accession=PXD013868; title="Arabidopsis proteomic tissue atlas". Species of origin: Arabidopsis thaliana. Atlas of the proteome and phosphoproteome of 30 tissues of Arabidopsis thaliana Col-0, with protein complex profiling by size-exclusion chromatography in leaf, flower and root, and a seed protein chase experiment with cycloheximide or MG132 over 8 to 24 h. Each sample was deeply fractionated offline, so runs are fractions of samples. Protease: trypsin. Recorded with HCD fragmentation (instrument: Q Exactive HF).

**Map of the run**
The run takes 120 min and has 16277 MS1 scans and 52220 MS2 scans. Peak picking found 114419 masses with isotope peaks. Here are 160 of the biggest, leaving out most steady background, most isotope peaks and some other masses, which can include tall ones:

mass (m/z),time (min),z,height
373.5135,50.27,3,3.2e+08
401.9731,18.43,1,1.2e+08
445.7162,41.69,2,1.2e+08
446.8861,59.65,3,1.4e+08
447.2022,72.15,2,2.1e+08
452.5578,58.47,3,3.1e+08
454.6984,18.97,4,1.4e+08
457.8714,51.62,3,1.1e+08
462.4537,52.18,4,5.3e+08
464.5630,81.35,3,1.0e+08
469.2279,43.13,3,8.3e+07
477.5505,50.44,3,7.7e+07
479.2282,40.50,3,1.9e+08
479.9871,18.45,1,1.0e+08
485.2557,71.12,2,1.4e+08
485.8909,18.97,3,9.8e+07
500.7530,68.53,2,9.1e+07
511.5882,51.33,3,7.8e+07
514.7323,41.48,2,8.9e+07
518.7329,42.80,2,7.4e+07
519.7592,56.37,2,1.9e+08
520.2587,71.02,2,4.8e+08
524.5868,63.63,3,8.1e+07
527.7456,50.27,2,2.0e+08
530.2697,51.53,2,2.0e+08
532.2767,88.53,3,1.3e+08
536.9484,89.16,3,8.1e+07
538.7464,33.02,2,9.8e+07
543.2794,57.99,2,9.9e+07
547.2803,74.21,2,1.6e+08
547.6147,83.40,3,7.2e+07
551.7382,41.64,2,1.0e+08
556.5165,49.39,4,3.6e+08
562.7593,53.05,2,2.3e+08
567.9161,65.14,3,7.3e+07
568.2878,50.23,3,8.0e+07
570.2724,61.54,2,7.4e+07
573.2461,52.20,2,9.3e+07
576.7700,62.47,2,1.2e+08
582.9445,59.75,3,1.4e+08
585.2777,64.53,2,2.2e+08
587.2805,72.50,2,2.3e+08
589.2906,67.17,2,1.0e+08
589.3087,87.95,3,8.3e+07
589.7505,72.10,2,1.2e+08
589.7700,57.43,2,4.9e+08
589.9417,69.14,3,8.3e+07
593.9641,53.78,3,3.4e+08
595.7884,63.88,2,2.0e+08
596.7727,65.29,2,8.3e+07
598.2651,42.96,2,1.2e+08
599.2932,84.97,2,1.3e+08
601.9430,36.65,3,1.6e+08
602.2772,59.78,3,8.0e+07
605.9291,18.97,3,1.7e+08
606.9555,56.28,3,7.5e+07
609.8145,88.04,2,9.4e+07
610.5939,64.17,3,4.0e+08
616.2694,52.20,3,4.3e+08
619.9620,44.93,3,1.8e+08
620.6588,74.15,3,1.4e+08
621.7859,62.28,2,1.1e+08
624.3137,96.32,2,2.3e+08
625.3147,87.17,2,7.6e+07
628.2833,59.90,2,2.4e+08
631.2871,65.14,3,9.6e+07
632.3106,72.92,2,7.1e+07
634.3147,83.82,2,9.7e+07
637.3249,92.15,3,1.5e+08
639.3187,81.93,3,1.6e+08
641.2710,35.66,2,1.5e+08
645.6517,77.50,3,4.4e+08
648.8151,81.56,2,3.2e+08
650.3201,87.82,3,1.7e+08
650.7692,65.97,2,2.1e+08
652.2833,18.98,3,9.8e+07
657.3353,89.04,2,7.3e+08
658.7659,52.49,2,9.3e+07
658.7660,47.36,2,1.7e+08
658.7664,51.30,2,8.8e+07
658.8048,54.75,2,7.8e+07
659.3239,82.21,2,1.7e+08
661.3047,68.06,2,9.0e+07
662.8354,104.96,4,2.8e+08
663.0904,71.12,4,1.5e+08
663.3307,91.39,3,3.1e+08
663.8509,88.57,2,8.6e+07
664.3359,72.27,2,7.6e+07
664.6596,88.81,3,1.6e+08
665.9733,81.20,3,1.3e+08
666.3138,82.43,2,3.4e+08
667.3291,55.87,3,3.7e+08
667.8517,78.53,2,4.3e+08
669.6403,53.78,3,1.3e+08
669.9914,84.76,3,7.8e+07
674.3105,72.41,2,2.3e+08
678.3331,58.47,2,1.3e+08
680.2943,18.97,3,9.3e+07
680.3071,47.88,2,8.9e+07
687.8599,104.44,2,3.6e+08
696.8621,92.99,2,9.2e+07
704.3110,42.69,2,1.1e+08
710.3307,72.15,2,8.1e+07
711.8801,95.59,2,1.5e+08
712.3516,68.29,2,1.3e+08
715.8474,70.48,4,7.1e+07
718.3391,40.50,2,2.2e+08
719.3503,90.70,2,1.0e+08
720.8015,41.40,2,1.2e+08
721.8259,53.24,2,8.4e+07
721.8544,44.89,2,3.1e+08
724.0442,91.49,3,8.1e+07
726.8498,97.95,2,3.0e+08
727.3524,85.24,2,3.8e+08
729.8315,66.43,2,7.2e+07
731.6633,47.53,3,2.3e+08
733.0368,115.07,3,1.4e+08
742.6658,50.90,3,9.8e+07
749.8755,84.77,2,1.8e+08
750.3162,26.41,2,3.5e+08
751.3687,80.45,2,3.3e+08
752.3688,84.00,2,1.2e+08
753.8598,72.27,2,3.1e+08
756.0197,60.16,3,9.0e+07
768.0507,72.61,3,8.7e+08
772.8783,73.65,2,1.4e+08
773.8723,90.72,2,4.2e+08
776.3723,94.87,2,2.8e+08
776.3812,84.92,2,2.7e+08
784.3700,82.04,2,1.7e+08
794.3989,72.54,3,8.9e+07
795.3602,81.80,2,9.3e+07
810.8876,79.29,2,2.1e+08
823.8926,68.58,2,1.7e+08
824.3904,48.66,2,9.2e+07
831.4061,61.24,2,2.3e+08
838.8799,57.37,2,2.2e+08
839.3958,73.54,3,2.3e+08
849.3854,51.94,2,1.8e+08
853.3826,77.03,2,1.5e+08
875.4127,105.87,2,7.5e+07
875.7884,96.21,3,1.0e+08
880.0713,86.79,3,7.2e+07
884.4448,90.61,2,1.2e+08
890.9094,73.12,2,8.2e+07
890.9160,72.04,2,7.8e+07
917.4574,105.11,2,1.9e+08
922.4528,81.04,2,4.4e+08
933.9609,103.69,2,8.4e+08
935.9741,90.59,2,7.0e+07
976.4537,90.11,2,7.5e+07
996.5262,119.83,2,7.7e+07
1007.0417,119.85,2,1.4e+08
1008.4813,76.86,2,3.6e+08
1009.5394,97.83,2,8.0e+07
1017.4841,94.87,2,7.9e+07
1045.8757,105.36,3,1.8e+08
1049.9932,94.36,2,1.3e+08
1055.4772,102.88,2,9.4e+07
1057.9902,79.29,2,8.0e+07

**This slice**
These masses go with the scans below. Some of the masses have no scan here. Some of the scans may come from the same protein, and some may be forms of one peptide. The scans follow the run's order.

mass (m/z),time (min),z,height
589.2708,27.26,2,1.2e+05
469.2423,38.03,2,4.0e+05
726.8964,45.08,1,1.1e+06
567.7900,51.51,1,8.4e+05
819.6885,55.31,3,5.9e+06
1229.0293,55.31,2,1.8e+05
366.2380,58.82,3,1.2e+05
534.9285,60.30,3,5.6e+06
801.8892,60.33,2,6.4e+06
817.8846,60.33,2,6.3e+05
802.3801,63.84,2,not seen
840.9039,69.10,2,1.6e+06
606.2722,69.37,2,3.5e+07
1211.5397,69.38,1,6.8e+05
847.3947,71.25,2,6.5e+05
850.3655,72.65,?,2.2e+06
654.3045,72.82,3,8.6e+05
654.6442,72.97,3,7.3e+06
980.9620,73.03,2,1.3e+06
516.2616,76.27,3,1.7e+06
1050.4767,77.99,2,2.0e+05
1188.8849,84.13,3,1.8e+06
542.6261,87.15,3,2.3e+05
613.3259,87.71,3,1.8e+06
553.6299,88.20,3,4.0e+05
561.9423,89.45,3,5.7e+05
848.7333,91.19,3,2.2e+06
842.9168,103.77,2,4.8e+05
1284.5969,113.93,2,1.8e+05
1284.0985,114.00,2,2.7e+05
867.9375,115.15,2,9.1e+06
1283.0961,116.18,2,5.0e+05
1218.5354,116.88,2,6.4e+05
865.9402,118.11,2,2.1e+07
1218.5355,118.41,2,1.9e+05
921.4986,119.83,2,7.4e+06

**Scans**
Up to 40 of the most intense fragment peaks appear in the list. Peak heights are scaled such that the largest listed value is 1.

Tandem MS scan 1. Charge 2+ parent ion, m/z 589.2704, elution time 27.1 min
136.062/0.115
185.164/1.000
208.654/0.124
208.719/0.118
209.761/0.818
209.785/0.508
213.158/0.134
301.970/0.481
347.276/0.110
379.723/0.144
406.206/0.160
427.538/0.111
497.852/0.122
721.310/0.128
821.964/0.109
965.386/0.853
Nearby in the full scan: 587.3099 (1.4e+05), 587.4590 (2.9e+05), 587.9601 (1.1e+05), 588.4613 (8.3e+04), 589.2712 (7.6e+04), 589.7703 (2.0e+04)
Interpretation: LVDEDAESSGR (good, 90%)
Protein: ARM repeat superfamily protein (At1g12930, F4HNZ9)
Fragment matches: a2 at 185.164, b2 at 213.158, y4 at 406.206, y7 at 721.310, y9 at 965.386

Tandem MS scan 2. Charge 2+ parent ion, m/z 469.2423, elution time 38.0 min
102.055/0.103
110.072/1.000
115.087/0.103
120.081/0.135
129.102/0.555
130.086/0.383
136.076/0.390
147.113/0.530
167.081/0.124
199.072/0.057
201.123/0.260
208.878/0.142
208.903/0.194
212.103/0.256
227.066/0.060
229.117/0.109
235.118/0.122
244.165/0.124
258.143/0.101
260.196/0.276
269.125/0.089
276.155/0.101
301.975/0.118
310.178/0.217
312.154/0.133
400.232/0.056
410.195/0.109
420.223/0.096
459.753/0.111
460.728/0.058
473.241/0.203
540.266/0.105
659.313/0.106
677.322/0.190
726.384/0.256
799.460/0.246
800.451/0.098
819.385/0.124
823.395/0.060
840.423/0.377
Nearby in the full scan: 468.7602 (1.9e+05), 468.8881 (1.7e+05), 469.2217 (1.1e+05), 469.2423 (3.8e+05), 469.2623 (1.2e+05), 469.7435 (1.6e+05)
Interpretation: PNGPVYYK (firm, 99%)
Protein: Beta-fructofuranosidase, insoluble isoenzyme CWINV4 (CWINV4, Q8W413)
Fragment matches: y1-H2O at 129.102, y1-NH3 at 130.086, imm(Y) at 136.076, y1 at 147.113, b2 at 212.103, b3 at 269.125, y2 at 310.178, p-NH3(2+) at 460.728, y3 at 473.241, y6 at 726.384, y7-NH3 at 823.395, y7 at 840.423

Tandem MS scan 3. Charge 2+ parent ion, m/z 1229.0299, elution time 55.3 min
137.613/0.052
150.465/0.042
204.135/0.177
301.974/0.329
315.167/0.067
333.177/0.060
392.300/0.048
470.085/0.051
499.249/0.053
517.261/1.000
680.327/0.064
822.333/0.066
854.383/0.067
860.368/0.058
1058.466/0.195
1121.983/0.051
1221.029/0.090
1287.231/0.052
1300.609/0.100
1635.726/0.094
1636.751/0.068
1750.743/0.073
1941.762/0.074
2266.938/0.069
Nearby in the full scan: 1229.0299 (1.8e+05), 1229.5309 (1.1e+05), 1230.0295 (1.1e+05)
Interpretation: VDNGASYDYGDNKGFSSYPSEGK (good, 90%)
Protein: hypothetical protein (AT9943_LOCUS7709, A0A7G2EB68)
Fragment matches: y2 at 204.135, y3-H2O at 315.167, y3 at 333.177, y5-H2O at 499.249, y5 at 517.261, y6 at 680.327, b8 at 822.333, y8 at 854.383, y10 at 1058.466, y21(2+) at 1121.983, y12 at 1300.609, y15 at 1635.726, y16 at 1750.743

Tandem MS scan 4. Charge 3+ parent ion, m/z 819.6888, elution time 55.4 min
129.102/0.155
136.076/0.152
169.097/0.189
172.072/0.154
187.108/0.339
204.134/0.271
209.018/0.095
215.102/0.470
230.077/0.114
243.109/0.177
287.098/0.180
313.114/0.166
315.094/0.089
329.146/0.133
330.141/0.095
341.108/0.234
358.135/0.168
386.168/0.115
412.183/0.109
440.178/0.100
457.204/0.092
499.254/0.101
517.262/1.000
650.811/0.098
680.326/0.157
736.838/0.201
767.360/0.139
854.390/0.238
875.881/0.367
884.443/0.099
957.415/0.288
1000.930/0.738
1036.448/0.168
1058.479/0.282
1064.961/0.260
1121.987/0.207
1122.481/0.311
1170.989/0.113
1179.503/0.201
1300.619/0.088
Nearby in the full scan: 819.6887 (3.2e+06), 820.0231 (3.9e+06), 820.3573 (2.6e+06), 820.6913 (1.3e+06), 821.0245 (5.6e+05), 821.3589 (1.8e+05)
The same neutral mass as scan 3, at another charge and at about the same time. Shared peaks include scan 3's y2, y5, y6, y8, y10, y12 and y21(2+).
Interpretation: VDNGASYDYGDNKGFSSYPSEGK (firm, 99%)
Protein: hypothetical protein (AT9943_LOCUS7709, A0A7G2EB68)
Fragment matches: y1-H2O at 129.102, imm(Y) at 136.076, internal NG at 172.072, a2 at 187.108, y2 at 204.134, b2 at 215.102, internal DN at 230.077, internal NGA at 243.109, internal DNG at 287.098, b3 at 329.146, internal NGAS at 330.141, internal DNGA at 358.135, b4 at 386.168, b5-NH3 at 440.178, b5 at 457.204, y5-H2O at 499.254, y5 at 517.262, y12(2+) at 650.811, y6 at 680.326, y14(2+) at 736.838, y7 at 767.360, y8 at 854.390, y16(2+) at 875.881, y17(2+) at 957.415, y18(2+) at 1000.930, y19(2+) at 1036.448, y10 at 1058.479, y20(2+) at 1064.961, y21(2+) at 1121.987, y21(2+)+i at 1122.481, y22-NH3(2+) at 1170.989, y22(2+) at 1179.503, y12 at 1300.619

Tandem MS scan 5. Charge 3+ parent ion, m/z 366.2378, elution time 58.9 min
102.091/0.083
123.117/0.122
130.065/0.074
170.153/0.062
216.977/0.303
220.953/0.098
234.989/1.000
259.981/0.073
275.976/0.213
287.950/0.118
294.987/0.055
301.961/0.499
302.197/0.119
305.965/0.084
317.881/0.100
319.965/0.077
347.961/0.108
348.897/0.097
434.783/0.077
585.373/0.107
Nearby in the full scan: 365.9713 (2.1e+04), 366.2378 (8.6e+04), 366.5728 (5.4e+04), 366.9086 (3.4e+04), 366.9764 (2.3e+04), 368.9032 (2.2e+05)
Interpretation: LGKRGSPLLR (tentative, 60%)
Protein: Long-chain-alcohol oxidase FAO1 (FAO1, Q9ZWB9), if the peptide is right
Fragment matches: y5 at 585.373

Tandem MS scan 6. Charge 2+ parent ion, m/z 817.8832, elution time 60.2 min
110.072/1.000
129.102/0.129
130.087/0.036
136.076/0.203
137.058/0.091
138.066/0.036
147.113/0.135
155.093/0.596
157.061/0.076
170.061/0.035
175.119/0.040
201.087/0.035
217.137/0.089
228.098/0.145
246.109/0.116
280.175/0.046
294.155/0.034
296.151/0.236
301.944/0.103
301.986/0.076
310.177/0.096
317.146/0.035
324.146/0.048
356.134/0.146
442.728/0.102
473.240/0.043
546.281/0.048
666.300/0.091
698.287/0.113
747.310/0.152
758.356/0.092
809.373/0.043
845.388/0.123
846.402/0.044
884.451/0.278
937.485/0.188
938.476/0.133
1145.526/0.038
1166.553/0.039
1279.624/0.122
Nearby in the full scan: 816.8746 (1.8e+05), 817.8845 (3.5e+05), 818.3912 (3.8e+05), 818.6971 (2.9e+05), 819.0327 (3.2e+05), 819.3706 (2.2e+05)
Relative to scan 2, the neutral mass is about 697.28 Da heavier. Shared peaks include that scan's y1, y2 and y3.
Interpretation: HW(+31.99)INDPNGPVYYK (good, 90%)
Protein: Beta-fructofuranosidase, insoluble isoenzyme CWINV4 (CWINV4, Q8W413)
Fragment matches: imm(H) at 110.072, y1-H2O at 129.102, y1-NH3 at 130.087, imm(Y) at 136.076, y1 at 147.113, y2 at 310.177, b2 at 356.134, y3 at 473.240, b5 at 698.287, p-NH3(2+) at 809.373, y8 at 937.485, y10 at 1166.553, y11 at 1279.624

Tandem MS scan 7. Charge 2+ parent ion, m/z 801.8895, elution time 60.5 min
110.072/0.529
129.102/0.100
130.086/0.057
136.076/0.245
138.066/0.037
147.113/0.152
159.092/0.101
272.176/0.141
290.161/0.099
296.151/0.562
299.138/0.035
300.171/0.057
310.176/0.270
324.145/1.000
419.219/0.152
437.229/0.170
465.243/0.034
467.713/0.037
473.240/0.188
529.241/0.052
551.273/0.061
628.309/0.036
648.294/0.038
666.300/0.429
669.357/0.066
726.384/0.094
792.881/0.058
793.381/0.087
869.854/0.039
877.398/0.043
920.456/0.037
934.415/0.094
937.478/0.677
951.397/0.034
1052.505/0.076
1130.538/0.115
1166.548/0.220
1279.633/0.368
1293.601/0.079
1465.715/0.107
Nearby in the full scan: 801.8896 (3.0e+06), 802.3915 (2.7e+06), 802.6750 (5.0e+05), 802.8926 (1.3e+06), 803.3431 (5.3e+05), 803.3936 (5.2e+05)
Against scan 6, the neutral mass is about 31.99 Da lighter. The peaks in common include that scan's y1, y2, y3, y8, y10 and y11. Shifted by that mass: that scan's b2 to 324.145, b5 to 666.300.
Interpretation: HWINDPNGPVYYK (firm, 99%)
Protein: Beta-fructofuranosidase, insoluble isoenzyme CWINV4 (CWINV4, Q8W413)
Fragment matches: imm(H) at 110.072, y1-H2O at 129.102, y1-NH3 at 130.086, imm(Y) at 136.076, y1 at 147.113, imm(W) at 159.092, internal WI-CO at 272.176, a2 at 296.151, internal WI at 300.171, y2 at 310.176, b2 at 324.145, b3-H2O at 419.219, b3 at 437.229, internal PNGPV at 465.243, b8(2+) at 467.713, y3 at 473.240, internal WIND at 529.241, b4 at 551.273, internal PNGPVY at 628.309, b5-H2O at 648.294, b5 at 666.300, y5 at 669.357, y6 at 726.384, p-H2O(2+) at 792.881, p-NH3(2+) at 793.381, b7 at 877.398, y8-NH3 at 920.456, b8 at 934.415, y8 at 937.478, y9 at 1052.505, b10 at 1130.538, y10 at 1166.548, y11 at 1279.633, b11 at 1293.601, y12 at 1465.715

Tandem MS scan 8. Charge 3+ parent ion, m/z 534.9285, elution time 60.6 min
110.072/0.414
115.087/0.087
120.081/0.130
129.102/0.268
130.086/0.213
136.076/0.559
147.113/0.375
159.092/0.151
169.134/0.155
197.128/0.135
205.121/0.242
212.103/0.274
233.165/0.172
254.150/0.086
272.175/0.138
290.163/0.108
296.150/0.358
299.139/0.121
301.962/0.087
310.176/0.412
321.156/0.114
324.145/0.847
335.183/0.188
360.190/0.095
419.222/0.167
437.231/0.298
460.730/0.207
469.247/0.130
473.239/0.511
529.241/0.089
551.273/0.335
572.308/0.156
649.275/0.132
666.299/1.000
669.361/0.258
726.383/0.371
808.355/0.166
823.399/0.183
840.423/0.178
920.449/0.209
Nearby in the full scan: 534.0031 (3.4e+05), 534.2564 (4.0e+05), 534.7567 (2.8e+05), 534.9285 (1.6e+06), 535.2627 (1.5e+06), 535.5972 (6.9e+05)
The same neutral mass as scan 7, at another charge and at about the same time. Shared peaks include that scan's b3, b4, b5, y1, y2, y3, y5 and y6.
Interpretation: HWINDPNGPVYYK (firm, 99%)
Protein: Beta-fructofuranosidase, insoluble isoenzyme CWINV4 (CWINV4, Q8W413)
Fragment matches: imm(H) at 110.072, y1-H2O at 129.102, y1-NH3 at 130.086, imm(Y) at 136.076, y1 at 147.113, imm(W) at 159.092, internal PV-CO at 169.134, internal PV at 197.128, internal PN at 212.103, internal GPV at 254.150, a2 at 296.150, y2 at 310.176, b2 at 324.145, y5(2+) at 335.183, internal PVY at 360.190, b3-H2O at 419.222, b3 at 437.231, y8-NH3(2+) at 460.730, y8(2+) at 469.247, y3 at 473.239, internal WIND at 529.241, b4 at 551.273, y4 at 572.308, b5-NH3 at 649.275, b5 at 666.299, y5 at 669.361, y6 at 726.383, y7-NH3 at 823.399, y7 at 840.423, y8-NH3 at 920.449

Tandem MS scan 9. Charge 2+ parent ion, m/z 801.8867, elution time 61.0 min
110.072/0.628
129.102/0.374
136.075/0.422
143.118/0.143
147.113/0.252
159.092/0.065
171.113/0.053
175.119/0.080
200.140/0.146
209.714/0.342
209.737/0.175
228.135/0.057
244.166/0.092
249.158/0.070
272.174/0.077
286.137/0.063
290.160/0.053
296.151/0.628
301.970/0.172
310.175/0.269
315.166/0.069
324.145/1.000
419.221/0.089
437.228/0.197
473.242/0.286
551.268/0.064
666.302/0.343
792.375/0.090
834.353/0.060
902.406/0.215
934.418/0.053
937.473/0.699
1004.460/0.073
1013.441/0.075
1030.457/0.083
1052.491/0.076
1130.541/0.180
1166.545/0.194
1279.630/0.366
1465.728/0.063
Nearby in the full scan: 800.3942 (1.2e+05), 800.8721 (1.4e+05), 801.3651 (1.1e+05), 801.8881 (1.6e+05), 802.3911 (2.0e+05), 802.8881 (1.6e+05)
The same neutral mass as scan 8, at another charge and at about the same time. Shared peaks include that scan's b2, b3, b4, b5, y1, y2 and y3.
Interpretation: HWINDPNGPVYYK (firm, 99%)
Protein: Beta-fructofuranosidase, insoluble isoenzyme CWINV4 (CWINV4, Q8W413)
Fragment matches: imm(H) at 110.072, y1-H2O at 129.102, imm(Y) at 136.075, y1 at 147.113, imm(W) at 159.092, internal IN-CO at 200.140, internal IN at 228.135, a2 at 296.151, y2 at 310.175, b2 at 324.145, b3-H2O at 419.221, b3 at 437.228, y3 at 473.242, b4 at 551.268, b5 at 666.302, b8 at 934.418, y8 at 937.473, b9-H2O at 1013.441, y9 at 1052.491, b10 at 1130.541, y10 at 1166.545, y11 at 1279.630, y12 at 1465.728

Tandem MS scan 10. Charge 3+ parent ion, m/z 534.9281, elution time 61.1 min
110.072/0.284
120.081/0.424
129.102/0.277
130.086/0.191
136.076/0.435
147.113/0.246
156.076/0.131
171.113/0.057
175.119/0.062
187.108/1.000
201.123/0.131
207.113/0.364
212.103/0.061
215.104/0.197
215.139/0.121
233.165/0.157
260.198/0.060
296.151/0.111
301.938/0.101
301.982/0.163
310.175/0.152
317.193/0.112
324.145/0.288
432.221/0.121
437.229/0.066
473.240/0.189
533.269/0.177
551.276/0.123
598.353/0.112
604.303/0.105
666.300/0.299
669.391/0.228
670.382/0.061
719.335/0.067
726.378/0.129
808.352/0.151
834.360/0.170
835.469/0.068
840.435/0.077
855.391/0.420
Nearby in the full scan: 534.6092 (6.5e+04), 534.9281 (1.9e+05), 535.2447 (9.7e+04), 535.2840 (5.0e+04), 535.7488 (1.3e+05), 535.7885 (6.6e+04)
The same precursor as scan 8. The peaks in common include that scan's b3, b4, b5, y1, y2, y3, y6 and y7.
Interpretation: HWINDPNGPVYYK (firm, 99%)
Protein: Beta-fructofuranosidase, insoluble isoenzyme CWINV4 (CWINV4, Q8W413)
Fragment matches: imm(H) at 110.072, y1-H2O at 129.102, y1-NH3 at 130.086, imm(Y) at 136.076, y1 at 147.113, a2 at 296.151, y2 at 310.175, b2 at 324.145, b3 at 437.229, y3 at 473.240, b4-H2O at 533.269, b4 at 551.276, b5 at 666.300, y6 at 726.378, y7 at 840.435

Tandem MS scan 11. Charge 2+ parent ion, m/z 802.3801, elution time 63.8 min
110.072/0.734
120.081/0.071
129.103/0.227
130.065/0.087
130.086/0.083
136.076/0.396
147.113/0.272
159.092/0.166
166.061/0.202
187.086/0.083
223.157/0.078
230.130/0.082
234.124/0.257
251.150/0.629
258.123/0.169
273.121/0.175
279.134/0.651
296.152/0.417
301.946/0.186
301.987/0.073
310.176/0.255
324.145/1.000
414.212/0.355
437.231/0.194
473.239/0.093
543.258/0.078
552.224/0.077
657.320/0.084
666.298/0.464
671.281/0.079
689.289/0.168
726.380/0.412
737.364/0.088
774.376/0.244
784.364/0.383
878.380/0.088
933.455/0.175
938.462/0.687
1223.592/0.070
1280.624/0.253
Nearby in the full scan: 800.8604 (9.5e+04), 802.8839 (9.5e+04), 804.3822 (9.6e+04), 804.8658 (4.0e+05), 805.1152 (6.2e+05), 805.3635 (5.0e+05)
Against scan 7, the neutral mass is about 0.98 Da heavier. Shared peaks include that scan's b2, b3, b5, y1, y2, y3 and y6. Moved by the same mass: that scan's b7 to 878.380, y8 to 938.462, y11 to 1280.624.
Interpretation: HWINDPN(+0.98)GPVYYK (firm, 99%)
Protein: Beta-fructofuranosidase, insoluble isoenzyme CWINV4 (CWINV4, Q8W413)
Fragment matches: imm(H) at 110.072, y1-H2O at 129.103, y1-NH3 at 130.086, imm(Y) at 136.076, y1 at 147.113, imm(W) at 159.092, a2 at 296.152, y2 at 310.176, b2 at 324.145, internal WIN at 414.212, b3 at 437.231, y3 at 473.239, b5 at 666.298, y6 at 726.380, b7 at 878.380, y8 at 938.462, y11 at 1280.624

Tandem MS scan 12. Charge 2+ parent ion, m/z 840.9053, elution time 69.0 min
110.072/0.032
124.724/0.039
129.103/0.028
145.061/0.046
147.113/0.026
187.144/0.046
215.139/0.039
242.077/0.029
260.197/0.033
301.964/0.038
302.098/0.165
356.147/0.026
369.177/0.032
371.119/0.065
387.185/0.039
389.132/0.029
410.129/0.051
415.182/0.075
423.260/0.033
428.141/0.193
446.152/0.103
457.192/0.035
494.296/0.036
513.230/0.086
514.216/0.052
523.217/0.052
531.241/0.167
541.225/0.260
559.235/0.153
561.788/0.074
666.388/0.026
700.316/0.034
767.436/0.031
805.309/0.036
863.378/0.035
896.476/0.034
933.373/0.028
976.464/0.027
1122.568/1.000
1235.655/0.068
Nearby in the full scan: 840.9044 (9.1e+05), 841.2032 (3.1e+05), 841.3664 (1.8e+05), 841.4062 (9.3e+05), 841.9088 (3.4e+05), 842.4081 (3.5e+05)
Interpretation: GSN(+0.98)GEIPEETTAAYLK (good, 95%)
Protein: Glycerophosphodiester phosphodiesterase GDPD5 (GDPD5, Q9C907)
Fragment matches: y1-H2O at 129.103, b2 at 145.061, y1 at 147.113, b3-H2O at 242.077, y2 at 260.197, internal N(+0.98)GE at 302.098, internal PEE at 356.147, internal SN(+0.98)GE at 389.132, internal N(+0.98)GEI at 415.182, y3 at 423.260, b5-H2O at 428.141, b5 at 446.152, internal PEET at 457.192, y4 at 494.296, a6 at 531.241, b6-H2O at 541.225, b6 at 559.235, y10(2+) at 561.788, y6 at 666.388, y7 at 767.436, y8 at 896.476, y10 at 1122.568, y11 at 1235.655

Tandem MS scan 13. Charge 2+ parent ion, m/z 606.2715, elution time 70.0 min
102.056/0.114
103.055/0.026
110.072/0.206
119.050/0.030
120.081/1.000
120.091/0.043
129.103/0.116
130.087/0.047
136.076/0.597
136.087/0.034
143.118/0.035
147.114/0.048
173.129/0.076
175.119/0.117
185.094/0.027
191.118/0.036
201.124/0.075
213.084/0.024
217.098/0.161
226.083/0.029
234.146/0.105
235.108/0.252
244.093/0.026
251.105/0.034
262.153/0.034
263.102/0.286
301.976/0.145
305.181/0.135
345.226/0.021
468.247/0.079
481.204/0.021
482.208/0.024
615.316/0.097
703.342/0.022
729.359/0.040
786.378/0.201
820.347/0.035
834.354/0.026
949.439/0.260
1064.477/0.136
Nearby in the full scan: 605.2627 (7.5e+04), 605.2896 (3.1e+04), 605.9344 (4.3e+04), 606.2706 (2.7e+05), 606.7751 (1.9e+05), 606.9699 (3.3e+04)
Interpretation: FDYGNFYASK (firm, 99%)
Protein: Beta-fructofuranosidase, insoluble isoenzyme CWINV4 (CWINV4, Q8W413)
Fragment matches: imm(F) at 120.081, y1-H2O at 129.103, y1-NH3 at 130.087, imm(Y) at 136.076, y1 at 147.114, y2 at 234.146, a2 at 235.108, b2 at 263.102, y3 at 305.181, y4 at 468.247, internal YGNF at 482.208, y5 at 615.316, y6 at 729.359, y7 at 786.378, y8 at 949.439, y9 at 1064.477

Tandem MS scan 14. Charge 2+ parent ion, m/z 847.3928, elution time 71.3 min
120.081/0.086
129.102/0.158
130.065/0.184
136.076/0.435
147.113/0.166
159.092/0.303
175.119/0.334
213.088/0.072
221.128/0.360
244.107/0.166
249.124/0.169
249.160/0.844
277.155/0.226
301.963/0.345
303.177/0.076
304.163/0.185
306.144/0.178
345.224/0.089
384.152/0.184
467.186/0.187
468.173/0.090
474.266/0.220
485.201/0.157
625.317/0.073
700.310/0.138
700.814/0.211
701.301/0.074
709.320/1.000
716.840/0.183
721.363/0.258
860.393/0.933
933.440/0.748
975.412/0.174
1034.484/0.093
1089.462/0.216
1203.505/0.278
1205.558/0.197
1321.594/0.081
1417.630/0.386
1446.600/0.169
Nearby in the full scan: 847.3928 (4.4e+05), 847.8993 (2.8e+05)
Interpretation: YIPDGNTPDGW(+3.99)EGLR (good, 90%)
Protein: Beta-fructofuranosidase, insoluble isoenzyme CWINV4 (CWINV4, Q8W413)
Fragment matches: imm(Y) at 136.076, imm(W) at 159.092, y1 at 175.119, internal PD at 213.088, a2 at 249.160, b2 at 277.155, y3 at 345.224, internal PDGN at 384.152, y4 at 474.266, internal PDGNT at 485.201, y13-H2O(2+) at 700.310, y13-H2O(2+)+i at 700.814, y13(2+) at 709.320, y6 at 721.363, y8 at 933.440, y9 at 1034.484, b11-NH3 at 1203.505, y11 at 1205.558, y13 at 1417.630

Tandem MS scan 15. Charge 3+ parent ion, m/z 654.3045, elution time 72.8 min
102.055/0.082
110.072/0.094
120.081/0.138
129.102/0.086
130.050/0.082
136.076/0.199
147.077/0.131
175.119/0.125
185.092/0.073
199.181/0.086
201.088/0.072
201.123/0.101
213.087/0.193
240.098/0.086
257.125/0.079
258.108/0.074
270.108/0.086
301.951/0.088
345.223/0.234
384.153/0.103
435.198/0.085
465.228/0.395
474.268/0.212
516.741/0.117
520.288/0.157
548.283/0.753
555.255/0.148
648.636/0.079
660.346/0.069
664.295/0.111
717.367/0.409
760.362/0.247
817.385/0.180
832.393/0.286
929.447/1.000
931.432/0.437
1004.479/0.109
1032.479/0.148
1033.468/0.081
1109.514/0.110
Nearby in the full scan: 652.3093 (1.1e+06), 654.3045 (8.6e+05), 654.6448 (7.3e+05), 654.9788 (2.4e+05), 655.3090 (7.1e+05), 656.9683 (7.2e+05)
Relative to scan 14, this peptide measures about 267.12 Da heavier. Recurring here: that scan's y1, y3 and y4.
Interpretation: DRYIPDGNTPDGWEGLR (good, 90%)
Protein: Beta-fructofuranosidase, insoluble isoenzyme CWINV4 (CWINV4, Q8W413)
Fragment matches: imm(E) at 102.055, imm(Y) at 136.076, y1 at 175.119, internal PD-CO at 185.092, internal PD at 213.087, internal PDG at 270.108, y3 at 345.223, internal PDGN at 384.153, b3 at 435.198, y8(2+) at 465.228, y4 at 474.268, b9(2+) at 516.741, a4 at 520.288, b4 at 548.283, p-NH3(3+) at 648.636, y5 at 660.346, y6 at 717.367, b6 at 760.362, b7 at 817.385, y7 at 832.393, y8 at 929.447, b8 at 931.432, a9 at 1004.479, b9 at 1032.479

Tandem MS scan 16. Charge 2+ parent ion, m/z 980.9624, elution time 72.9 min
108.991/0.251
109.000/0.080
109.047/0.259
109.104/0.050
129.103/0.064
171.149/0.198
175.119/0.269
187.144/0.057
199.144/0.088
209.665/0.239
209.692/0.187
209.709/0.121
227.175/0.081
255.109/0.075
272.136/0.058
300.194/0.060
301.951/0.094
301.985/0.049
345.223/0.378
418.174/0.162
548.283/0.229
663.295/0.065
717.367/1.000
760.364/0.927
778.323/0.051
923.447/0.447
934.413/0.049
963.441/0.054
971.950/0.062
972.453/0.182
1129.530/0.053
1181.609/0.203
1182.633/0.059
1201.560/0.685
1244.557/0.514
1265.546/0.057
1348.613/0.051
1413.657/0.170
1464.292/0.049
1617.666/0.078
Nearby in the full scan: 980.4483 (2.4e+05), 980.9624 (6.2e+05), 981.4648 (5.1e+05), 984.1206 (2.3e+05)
The same neutral mass as scan 15, in a different charge state and at about the same time. The peaks in common include that scan's b4, b6, y1, y3 and y6.
Interpretation: DRYIPDGNTPDGWEGLR (firm, 99%)
Protein: Beta-fructofuranosidase, insoluble isoenzyme CWINV4 (CWINV4, Q8W413)
Fragment matches: y1 at 175.119, b2-NH3 at 255.109, b2 at 272.136, y3 at 345.223, b3-NH3 at 418.174, b4 at 548.283, y6 at 717.367, b6 at 760.364, y16(2+) at 923.447, p-H2O(2+) at 971.950, p-NH3(2+) at 972.453, b10 at 1129.530, y11 at 1201.560, b11 at 1244.557, y13 at 1413.657

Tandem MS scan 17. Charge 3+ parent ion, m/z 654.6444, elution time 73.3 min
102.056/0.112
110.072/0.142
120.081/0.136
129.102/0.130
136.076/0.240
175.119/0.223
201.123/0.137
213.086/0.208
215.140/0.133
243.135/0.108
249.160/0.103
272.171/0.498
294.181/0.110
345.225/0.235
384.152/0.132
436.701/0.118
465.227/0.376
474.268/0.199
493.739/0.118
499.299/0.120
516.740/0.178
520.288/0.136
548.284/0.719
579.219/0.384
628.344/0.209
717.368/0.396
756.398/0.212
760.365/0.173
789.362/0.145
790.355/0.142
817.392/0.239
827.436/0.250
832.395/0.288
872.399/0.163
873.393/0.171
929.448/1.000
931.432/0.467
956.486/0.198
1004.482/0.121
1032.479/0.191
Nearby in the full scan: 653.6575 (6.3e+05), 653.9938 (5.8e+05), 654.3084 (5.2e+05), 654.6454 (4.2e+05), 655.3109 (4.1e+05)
Interpretation: DRYIPDGNTPDGWEGLR picked at isotope +1 (firm, 99%)
Protein: Beta-fructofuranosidase, insoluble isoenzyme CWINV4 (CWINV4, Q8W413)
Fragment matches: imm(E) at 102.056, imm(Y) at 136.076, y1 at 175.119, internal PD at 213.086, y3 at 345.225, internal PDGN at 384.152, y8(2+) at 465.227, y4 at 474.268, b9(2+) at 516.740, a4 at 520.288, b4 at 548.284, y6 at 717.368, b6 at 760.365, b7 at 817.392, y7 at 832.395, y8 at 929.448, b8 at 931.432, a9 at 1004.482, b9 at 1032.479

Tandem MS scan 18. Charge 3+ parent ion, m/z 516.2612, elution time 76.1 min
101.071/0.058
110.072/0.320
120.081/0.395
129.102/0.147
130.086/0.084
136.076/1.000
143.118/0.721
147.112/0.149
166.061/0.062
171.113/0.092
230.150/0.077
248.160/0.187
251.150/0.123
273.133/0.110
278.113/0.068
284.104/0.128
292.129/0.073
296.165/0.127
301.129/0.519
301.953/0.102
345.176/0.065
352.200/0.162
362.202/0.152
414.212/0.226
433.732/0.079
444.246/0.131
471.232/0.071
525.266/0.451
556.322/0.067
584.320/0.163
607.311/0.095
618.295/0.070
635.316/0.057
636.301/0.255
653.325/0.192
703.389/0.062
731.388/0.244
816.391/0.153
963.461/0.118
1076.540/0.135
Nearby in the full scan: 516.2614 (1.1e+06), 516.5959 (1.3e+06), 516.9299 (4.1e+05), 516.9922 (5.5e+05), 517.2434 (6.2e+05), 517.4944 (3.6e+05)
Interpretation: GLYHLFYQYNTK (firm, 99%)
Protein: Beta-fructofuranosidase, insoluble isoenzyme CWINV4 (CWINV4, Q8W413)
Fragment matches: imm(Q) at 101.071, imm(H) at 110.072, imm(F) at 120.081, y1-H2O at 129.102, y1-NH3 at 130.086, imm(Y) at 136.076, a2 at 143.118, y1 at 147.112, b2 at 171.113, y2-H2O at 230.150, y2 at 248.160, internal HL at 251.150, internal YH-CO at 273.133, internal YN at 278.113, internal YQ at 292.129, internal YH at 301.129, y3-NH3 at 345.176, y3 at 362.202, internal LYH at 414.212, b4 at 471.232, y4 at 525.266, a5 at 556.322, b5 at 584.320, y9(2+) at 607.311, y5-H2O at 635.316, y5-NH3 at 636.301, y5 at 653.325, a6 at 703.389, b6 at 731.388, y6 at 816.391, y7 at 963.461, y8 at 1076.540

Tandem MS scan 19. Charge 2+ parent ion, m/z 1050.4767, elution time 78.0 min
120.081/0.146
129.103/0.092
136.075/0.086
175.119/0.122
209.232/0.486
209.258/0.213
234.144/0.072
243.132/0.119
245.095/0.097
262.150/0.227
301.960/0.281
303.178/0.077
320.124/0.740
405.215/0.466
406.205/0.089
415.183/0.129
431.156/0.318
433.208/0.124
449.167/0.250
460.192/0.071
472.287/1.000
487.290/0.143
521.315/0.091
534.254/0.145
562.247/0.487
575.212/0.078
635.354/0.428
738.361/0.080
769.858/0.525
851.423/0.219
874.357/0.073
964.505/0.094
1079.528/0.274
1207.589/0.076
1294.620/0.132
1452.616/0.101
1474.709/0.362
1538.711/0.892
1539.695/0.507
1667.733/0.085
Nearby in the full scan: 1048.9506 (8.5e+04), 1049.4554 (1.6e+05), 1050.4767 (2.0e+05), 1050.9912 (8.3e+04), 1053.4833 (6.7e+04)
Interpretation: FGDIEPM(+15.99)SQDLSEYPISR (good, 90%)
Protein: Hyperosmolality-gated Ca2+ permeable channel 4.1 (OSCA4.1, Q9SZT4)
Fragment matches: imm(F) at 120.081, imm(Y) at 136.075, y1 at 175.119, internal IE at 243.132, internal PM(+15.99) at 245.095, y2 at 262.150, b3 at 320.124, internal GDIE at 415.183, b4 at 433.208, y4 at 472.287, a5 at 534.254, b5 at 562.247, internal PM(+15.99)SQD at 575.212, y5 at 635.354, y13(2+) at 769.858, y7 at 851.423, y8 at 964.505, y9 at 1079.528, y10 at 1207.589, y11 at 1294.620, y13-CH4SO at 1474.709, y13 at 1538.711, y14 at 1667.733

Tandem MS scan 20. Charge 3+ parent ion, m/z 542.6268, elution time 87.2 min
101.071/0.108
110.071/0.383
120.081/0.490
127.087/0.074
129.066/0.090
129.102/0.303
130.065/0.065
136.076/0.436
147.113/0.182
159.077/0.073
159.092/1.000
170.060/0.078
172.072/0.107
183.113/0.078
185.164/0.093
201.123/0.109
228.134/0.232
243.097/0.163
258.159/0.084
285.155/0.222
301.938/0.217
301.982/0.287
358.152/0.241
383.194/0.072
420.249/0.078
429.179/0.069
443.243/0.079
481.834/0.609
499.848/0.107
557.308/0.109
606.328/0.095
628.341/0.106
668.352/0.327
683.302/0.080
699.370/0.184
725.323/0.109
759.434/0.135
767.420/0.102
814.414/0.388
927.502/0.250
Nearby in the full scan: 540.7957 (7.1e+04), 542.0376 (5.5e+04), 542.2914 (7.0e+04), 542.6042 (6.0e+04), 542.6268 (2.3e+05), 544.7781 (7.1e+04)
Interpretation: GAVWGNIIWAHSVSK picked at isotope +1 (firm, 99%)
Protein: Beta-fructofuranosidase, insoluble isoenzyme CWINV4 (CWINV4, Q8W413)
Fragment matches: a2 at 101.071, imm(H) at 110.071, b2 at 129.066, y1-H2O at 129.102, y1 at 147.113, imm(W) at 159.092, internal GN at 172.072, b3 at 228.134, internal GNI at 285.155, internal WGN at 358.152, y4 at 420.249, y5 at 557.308, y11(2+) at 606.328, y6 at 628.341, y12(2+) at 699.370, y7 at 814.414, y8 at 927.502

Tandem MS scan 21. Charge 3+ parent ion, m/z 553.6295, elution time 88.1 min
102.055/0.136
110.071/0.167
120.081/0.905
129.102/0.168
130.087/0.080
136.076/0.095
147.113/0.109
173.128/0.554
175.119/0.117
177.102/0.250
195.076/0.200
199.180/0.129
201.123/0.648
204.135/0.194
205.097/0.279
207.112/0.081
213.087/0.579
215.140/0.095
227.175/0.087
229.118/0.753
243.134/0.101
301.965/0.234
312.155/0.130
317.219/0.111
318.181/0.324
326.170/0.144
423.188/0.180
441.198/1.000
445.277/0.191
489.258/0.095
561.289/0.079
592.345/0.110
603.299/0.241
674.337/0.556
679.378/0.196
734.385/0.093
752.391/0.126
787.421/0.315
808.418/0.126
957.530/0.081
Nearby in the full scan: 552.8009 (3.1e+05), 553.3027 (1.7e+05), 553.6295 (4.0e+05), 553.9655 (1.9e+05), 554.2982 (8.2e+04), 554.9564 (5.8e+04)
Interpretation: SLIDHSVVESFGALGK (firm, 99%)
Protein: Beta-fructofuranosidase, insoluble isoenzyme CWINV4 (CWINV4, Q8W413)
Fragment matches: imm(E) at 102.055, imm(H) at 110.071, imm(F) at 120.081, y1-H2O at 129.102, y1-NH3 at 130.087, y1 at 147.113, a2 at 173.128, b2 at 201.123, y2 at 204.135, y3 at 317.219, y5 at 445.277, y6 at 592.345, y7 at 679.378, b7-H2O at 734.385, b7 at 752.391, y8 at 808.418

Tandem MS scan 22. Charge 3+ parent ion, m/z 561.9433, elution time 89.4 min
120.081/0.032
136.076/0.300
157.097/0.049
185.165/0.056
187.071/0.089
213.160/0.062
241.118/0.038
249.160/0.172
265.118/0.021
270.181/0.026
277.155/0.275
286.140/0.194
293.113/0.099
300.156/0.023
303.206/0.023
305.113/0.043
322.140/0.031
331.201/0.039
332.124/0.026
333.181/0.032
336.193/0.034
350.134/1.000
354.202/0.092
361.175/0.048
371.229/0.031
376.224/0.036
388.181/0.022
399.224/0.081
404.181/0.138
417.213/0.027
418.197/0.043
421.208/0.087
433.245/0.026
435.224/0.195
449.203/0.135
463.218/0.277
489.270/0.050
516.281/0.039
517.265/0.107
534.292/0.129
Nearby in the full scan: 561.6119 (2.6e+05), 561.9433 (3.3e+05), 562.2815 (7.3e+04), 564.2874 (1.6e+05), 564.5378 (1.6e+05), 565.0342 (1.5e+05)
Interpretation: not identified

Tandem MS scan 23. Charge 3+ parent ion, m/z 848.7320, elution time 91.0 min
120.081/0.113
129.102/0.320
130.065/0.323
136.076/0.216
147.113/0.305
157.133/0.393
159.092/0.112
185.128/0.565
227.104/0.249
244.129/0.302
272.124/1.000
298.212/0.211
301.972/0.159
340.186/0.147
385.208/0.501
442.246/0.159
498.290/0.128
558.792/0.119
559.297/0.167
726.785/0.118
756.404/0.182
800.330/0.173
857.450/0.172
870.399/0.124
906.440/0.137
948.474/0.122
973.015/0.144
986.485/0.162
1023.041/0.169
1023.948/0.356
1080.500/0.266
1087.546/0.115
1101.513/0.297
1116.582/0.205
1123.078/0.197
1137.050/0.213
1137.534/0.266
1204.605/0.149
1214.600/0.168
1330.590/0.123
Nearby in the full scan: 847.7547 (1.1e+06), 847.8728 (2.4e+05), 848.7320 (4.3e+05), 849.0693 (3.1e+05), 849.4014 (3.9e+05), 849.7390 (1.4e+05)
Interpretation: DGVLIC(+57.02)FHDC(+57.02)ILDETTNVASHK (firm, 99%)
Protein: Glycerophosphodiester phosphodiesterase GDPD5 (GDPD5, Q9C907)
Fragment matches: imm(F) at 120.081, y1-H2O at 129.102, y1 at 147.113, a3 at 244.129, b3 at 272.124, b4 at 385.208, y4 at 442.246, b5 at 498.290, y7 at 756.404, y8 at 857.450, y15(2+) at 870.399, y9 at 986.485, y17(2+) at 1023.948, y18(2+) at 1080.500, y10 at 1101.513, y19(2+) at 1137.050, y11 at 1214.600, b11 at 1330.590

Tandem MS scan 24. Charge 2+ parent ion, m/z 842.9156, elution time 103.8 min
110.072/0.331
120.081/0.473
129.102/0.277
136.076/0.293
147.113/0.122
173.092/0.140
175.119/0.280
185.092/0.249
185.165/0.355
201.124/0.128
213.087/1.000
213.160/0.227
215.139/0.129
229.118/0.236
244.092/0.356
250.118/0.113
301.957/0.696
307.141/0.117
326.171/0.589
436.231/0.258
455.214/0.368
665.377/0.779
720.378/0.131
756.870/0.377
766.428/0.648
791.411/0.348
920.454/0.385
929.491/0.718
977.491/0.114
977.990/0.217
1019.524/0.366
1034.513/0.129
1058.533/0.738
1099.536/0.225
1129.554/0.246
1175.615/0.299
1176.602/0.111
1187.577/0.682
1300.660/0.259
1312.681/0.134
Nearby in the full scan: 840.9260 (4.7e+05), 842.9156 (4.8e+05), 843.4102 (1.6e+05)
Interpretation: ATPDLEEYTPVFFR (firm, 99%)
Protein: Beta-fructofuranosidase, insoluble isoenzyme CWINV4 (CWINV4, Q8W413)
Fragment matches: imm(F) at 120.081, imm(Y) at 136.076, b2 at 173.092, y1 at 175.119, internal PDL at 326.171, internal PDLE at 455.214, y5 at 665.377, y12(2+) at 756.870, y6 at 766.428, y7 at 929.491, y8 at 1058.533, y9 at 1187.577, y10 at 1300.660

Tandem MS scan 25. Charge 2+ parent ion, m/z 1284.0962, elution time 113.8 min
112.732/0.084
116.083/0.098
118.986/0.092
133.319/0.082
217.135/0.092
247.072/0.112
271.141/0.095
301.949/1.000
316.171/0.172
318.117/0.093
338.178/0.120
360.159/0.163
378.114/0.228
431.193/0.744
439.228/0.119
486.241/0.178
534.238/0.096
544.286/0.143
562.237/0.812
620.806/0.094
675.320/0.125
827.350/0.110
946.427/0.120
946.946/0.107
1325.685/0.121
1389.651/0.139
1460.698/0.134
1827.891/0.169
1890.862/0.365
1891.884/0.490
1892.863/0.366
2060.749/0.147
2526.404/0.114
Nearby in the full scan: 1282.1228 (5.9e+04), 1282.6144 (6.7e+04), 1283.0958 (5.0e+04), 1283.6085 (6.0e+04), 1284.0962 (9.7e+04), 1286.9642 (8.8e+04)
Interpretation: MDMIAIPDFAAGAM(+15.99)ENYGLVTYR picked at isotope +2 (good, 90%)
Protein: Aminopeptidase M1 (APM1, Q8VZH2)
Fragment matches: b2 at 247.072, internal AAGA at 271.141, y2 at 338.178, internal DMI at 360.159, b3 at 378.114, internal DMIA at 431.193, y3 at 439.228, a5 at 534.238, b5 at 562.237, b6 at 675.320, y12 at 1389.651, y13 at 1460.698, y17 at 1890.862

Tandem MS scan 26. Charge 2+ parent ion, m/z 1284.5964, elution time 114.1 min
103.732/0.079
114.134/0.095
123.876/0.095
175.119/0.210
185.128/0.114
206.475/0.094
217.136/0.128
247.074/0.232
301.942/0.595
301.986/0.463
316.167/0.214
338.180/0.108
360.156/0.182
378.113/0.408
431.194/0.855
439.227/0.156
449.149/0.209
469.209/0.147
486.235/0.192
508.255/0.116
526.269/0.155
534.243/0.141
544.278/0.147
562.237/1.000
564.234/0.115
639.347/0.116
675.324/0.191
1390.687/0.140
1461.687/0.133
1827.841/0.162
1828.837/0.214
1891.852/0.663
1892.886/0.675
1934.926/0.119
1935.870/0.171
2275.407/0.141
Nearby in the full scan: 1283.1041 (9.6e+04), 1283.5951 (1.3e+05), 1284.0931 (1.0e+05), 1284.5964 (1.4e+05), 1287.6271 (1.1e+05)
Interpretation: MDMIAIPDFAAGAM(+15.99)EN(+0.98)YGLVTYR picked at isotope +2 (good, 90%)
Protein: Aminopeptidase M1 (APM1, Q8VZH2)
Fragment matches: y1 at 175.119, b2 at 247.074, internal MIA at 316.167, y2 at 338.180, internal DMI at 360.156, b3 at 378.113, internal DMIA at 431.194, y3 at 439.227, a5 at 534.243, b5 at 562.237, b6 at 675.324, y13 at 1461.687, y17-CH4SO at 1827.841, y17-CH4SO+i at 1828.837, y17 at 1891.852

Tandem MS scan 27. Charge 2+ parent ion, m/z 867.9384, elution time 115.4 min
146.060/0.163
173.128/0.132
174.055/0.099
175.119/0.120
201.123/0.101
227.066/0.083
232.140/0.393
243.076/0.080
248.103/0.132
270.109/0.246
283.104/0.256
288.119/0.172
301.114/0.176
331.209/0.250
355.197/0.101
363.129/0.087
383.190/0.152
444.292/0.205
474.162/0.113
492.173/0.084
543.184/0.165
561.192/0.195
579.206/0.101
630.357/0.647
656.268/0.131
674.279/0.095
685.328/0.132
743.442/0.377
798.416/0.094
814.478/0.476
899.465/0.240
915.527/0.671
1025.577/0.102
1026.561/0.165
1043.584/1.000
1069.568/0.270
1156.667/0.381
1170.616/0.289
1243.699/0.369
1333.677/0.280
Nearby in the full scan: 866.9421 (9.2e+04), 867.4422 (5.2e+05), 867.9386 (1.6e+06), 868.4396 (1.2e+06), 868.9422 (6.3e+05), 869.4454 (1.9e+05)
Interpretation: EDGW(+3.99)SIQTALGEIVGR (good, 85%)
Protein: Glutaredoxin-C4 (GRXC4, Q8LFQ6)
Fragment matches: internal SI-CO at 173.128, y1 at 175.119, internal SI at 201.123, b2-H2O at 227.066, y2 at 232.140, internal GW(+3.99) at 248.103, y3 at 331.209, internal DGW(+3.99) at 363.129, y4 at 444.292, b4-H2O at 474.162, b4 at 492.173, b5-H2O at 561.192, b5 at 579.206, y6 at 630.357, b6-H2O at 674.279, y7 at 743.442, y8 at 814.478, y9 at 915.527, y10-H2O at 1025.577, y10-NH3 at 1026.561, y10 at 1043.584, y11 at 1156.667, y12 at 1243.699

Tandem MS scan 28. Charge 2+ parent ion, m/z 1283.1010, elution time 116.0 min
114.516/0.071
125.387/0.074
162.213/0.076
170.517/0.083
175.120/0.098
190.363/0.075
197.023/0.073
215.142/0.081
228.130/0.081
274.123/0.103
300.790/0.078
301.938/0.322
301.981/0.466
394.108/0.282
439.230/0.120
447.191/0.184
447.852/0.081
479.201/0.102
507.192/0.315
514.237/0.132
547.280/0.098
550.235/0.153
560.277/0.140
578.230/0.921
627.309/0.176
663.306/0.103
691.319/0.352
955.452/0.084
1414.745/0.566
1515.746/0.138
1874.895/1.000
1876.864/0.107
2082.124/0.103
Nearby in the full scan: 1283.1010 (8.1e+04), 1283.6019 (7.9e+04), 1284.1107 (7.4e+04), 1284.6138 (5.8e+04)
Interpretation: M(+15.99)DMIAIPDFAAGAMENYGLVTYR (tentative, 50%); or MDM(+15.99)IAIPDFAAGAMENYGLVTYR (tentative, 40%)
The doubt is over which residue is modified.
Protein: Aminopeptidase M1 (APM1, Q8VZH2)
Fragment matches (best match): y1 at 175.120, b3 at 394.108, y3 at 439.230, a4 at 479.201, b4 at 507.192, b5-CH4SO at 514.237, a5 at 550.235, b5 at 578.230, b6 at 691.319, y14 at 1515.746, y17 at 1874.895

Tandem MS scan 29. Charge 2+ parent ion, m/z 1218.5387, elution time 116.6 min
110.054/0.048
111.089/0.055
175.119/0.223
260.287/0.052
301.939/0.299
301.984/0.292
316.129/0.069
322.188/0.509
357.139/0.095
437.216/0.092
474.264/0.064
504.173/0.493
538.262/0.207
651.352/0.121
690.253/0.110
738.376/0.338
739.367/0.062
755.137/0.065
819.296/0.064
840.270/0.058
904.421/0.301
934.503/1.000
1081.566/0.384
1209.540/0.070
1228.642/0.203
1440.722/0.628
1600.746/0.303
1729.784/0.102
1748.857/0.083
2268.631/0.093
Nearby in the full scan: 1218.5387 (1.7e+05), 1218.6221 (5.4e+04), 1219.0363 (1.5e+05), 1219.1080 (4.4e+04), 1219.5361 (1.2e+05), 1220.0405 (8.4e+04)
Interpretation: QSTGM(+15.99)WEC(+57.02)PDFFPVSLTDFR (firm, 99%)
Protein: Beta-fructofuranosidase, insoluble isoenzyme CWINV4 (CWINV4, Q8W413)
Fragment matches: y1 at 175.119, internal WE at 316.129, y2 at 322.188, b4-NH3 at 357.139, y3 at 437.216, b5-NH3 at 504.173, y4 at 538.262, y5 at 651.352, b6-NH3 at 690.253, y6 at 738.376, b7-NH3 at 819.296, y8 at 934.503, y9 at 1081.566, p-H2O(2+) at 1209.540, y10 at 1228.642, y12 at 1440.722, y13 at 1600.746, y14 at 1729.784

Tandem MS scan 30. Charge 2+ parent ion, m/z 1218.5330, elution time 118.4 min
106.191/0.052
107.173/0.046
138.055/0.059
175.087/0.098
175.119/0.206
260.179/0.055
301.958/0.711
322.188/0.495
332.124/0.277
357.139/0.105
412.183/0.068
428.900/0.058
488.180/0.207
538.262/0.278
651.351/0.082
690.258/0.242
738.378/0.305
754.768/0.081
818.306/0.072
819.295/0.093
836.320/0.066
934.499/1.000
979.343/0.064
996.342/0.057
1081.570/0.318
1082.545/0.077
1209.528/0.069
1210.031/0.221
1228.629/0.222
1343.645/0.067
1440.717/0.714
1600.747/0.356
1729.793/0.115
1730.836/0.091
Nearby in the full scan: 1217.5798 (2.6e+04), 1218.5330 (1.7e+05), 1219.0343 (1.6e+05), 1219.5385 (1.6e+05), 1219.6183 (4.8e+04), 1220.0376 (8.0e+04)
Same precursor as scan 29, but 2 min later. Shared peaks include that scan's y5, y6, y8, y9, y10, y12, y13 and y14.
Interpretation: QSTGM(+15.99)WEC(+57.02)PDFFPVSLTDFR (firm, 98%)
Protein: Beta-fructofuranosidase, insoluble isoenzyme CWINV4 (CWINV4, Q8W413)
Fragment matches: y1 at 175.119, y2 at 322.188, b4-NH3 at 357.139, y4 at 538.262, y5 at 651.351, b6-NH3 at 690.258, y6 at 738.378, b7-H2O at 818.306, b7-NH3 at 819.295, b7 at 836.320, y8 at 934.499, y9 at 1081.570, p-H2O(2+) at 1209.528, p-NH3(2+) at 1210.031, y10 at 1228.629, y12 at 1440.717, y13 at 1600.747, y14 at 1729.793

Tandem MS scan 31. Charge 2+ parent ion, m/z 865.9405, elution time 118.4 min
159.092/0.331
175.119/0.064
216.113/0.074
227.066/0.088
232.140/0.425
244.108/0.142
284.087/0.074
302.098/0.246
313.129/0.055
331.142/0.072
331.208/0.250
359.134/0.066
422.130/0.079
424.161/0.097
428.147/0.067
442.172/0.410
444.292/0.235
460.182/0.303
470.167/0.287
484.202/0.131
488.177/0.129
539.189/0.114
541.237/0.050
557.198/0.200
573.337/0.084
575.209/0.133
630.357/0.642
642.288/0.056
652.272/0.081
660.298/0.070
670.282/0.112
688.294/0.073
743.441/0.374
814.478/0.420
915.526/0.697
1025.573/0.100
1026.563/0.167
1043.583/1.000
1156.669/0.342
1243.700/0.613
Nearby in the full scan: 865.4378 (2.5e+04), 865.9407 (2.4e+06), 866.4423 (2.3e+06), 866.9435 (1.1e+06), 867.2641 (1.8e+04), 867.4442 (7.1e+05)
Compared with scan 27, the neutral mass is about 4.00 Da lighter. Shared peaks include scan 27's y4, y6, y7, y8, y9, y10, y11 and y12. Shifted by that mass: scan 27's b4 to 488.177, b5 to 575.209.
Interpretation: EDGWSIQTALGEIVGR (firm, 99%)
Protein: Glutaredoxin-C4 (GRXC4, Q8LFQ6)
Fragment matches: imm(W) at 159.092, y1 at 175.119, internal GW-CO at 216.113, b2-H2O at 227.066, y2 at 232.140, internal GW at 244.108, b3-H2O at 284.087, b3 at 302.098, internal GWS-H2O at 313.129, internal GWS at 331.142, y3 at 331.208, internal DGW at 359.134, y4 at 444.292, a4 at 460.182, b4-H2O at 470.167, b4 at 488.177, b5-H2O at 557.198, y5 at 573.337, b5 at 575.209, y6 at 630.357, a6 at 660.298, b6-H2O at 670.282, b6 at 688.294, y7 at 743.441, y8 at 814.478, y9 at 915.526, y10-H2O at 1025.573, y10-NH3 at 1026.563, y10 at 1043.583, y11 at 1156.669, y12 at 1243.700

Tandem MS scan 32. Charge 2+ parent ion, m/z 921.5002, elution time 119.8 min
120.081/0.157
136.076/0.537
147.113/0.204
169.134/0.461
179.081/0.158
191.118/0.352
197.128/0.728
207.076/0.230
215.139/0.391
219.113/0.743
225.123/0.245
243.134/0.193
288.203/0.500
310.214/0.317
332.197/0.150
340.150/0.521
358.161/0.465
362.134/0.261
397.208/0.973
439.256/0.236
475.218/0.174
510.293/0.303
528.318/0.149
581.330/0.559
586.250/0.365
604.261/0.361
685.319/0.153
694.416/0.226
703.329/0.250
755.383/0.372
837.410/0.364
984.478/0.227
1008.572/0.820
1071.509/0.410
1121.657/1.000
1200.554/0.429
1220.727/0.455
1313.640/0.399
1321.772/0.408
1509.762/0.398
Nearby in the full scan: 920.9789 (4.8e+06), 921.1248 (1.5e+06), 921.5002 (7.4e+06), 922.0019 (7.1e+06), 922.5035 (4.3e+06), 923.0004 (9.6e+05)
Interpretation: ELDYTVLSNLIAISYK (firm, 99%)
Protein: Aminopeptidase M1 (APM1, Q8VZH2)
Fragment matches: imm(Y) at 136.076, y1 at 147.113, a2 at 215.139, b2-H2O at 225.123, b2 at 243.134, b3-H2O at 340.150, b3 at 358.161, y3 at 397.208, y4 at 510.293, y5 at 581.330, b5-H2O at 604.261, y6 at 694.416, b6-H2O at 703.329, y9 at 1008.572, y10 at 1121.657, y11 at 1220.727, y12 at 1321.772

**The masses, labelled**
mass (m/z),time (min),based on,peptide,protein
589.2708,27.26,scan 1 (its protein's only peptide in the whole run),LVDEDAESSGR,ARM repeat superfamily protein (F4HNZ9) (rests on one peptide)
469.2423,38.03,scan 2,PNGPVYYK,CWINV4
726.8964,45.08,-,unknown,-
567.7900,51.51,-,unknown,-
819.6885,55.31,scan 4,VDNGASYDYGDNKGFSSYPSEGK,hypothetical protein (A0A7G2EB68)
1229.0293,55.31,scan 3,VDNGASYDYGDNKGFSSYPSEGK,hypothetical protein (A0A7G2EB68)
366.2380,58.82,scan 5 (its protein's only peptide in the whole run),LGKRGSPLLR (uncertain),"FAO1, if the peptide is right (rests on one peptide)"
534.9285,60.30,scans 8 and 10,HWINDPNGPVYYK,CWINV4
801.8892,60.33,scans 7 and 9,HWINDPNGPVYYK,CWINV4
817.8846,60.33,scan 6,HW(+31.99)INDPNGPVYYK,CWINV4
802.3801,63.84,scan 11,HWINDPN(+0.98)GPVYYK,CWINV4
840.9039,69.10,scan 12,GSN(+0.98)GEIPEETTAAYLK,GDPD5
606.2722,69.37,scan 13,FDYGNFYASK,CWINV4
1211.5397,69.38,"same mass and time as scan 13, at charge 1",FDYGNFYASK,CWINV4
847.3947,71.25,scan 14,YIPDGNTPDGW(+3.99)EGLR,CWINV4
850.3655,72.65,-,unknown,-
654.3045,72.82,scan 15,DRYIPDGNTPDGWEGLR,CWINV4
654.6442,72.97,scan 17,DRYIPDGNTPDGWEGLR picked at isotope +1,CWINV4
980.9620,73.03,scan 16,DRYIPDGNTPDGWEGLR,CWINV4
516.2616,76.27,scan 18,GLYHLFYQYNTK,CWINV4
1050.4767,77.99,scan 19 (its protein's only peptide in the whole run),FGDIEPM(+15.99)SQDLSEYPISR,OSCA4.1 (rests on one peptide)
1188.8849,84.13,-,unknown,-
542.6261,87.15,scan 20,GAVWGNIIWAHSVSK picked at isotope +1,CWINV4
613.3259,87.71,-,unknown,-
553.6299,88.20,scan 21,SLIDHSVVESFGALGK,CWINV4
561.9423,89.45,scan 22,unknown,-
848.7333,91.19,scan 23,DGVLIC(+57.02)FHDC(+57.02)ILDETTNVASHK,GDPD5
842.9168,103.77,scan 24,ATPDLEEYTPVFFR,CWINV4
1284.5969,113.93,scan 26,MDMIAIPDFAAGAM(+15.99)EN(+0.98)YGLVTYR picked at isotope +2,APM1
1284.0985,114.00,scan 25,MDMIAIPDFAAGAM(+15.99)ENYGLVTYR picked at isotope +2,APM1
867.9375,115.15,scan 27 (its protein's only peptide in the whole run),EDGW(+3.99)SIQTALGEIVGR,GRXC4 (rests on one peptide)
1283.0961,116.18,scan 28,M(+15.99)DMIAIPDFAAGAMENYGLVTYR (site uncertain),APM1
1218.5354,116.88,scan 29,QSTGM(+15.99)WEC(+57.02)PDFFPVSLTDFR,CWINV4
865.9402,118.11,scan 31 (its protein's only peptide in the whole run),EDGWSIQTALGEIVGR,GRXC4 (rests on one peptide)
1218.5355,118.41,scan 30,QSTGM(+15.99)WEC(+57.02)PDFFPVSLTDFR,CWINV4
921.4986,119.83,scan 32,ELDYTVLSNLIAISYK,APM1

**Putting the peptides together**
- Scans 2, 6, 7, 8, 9, 10, 11, 13, 14, 15, 16, 17, 18, 20, 21, 24, 29 and 30: 10 peptides of Beta-fructofuranosidase, insoluble isoenzyme CWINV4 (CWINV4, Q8W413). These scans cover residues 60-99, 236-255, 293-319, 456-469 and 526-541 of its 591 residues.
- Scans 12 and 23: 2 peptides of Glycerophosphodiester phosphodiesterase GDPD5 (GDPD5, Q9C907). These scans cover residues 51-66 and 84-105 of its 392 residues.
- Scans 25, 26, 28 and 32: 2 peptides of Aminopeptidase M1 (APM1, Q8VZH2). These scans cover residues 260-282 and 604-619 of its 879 residues.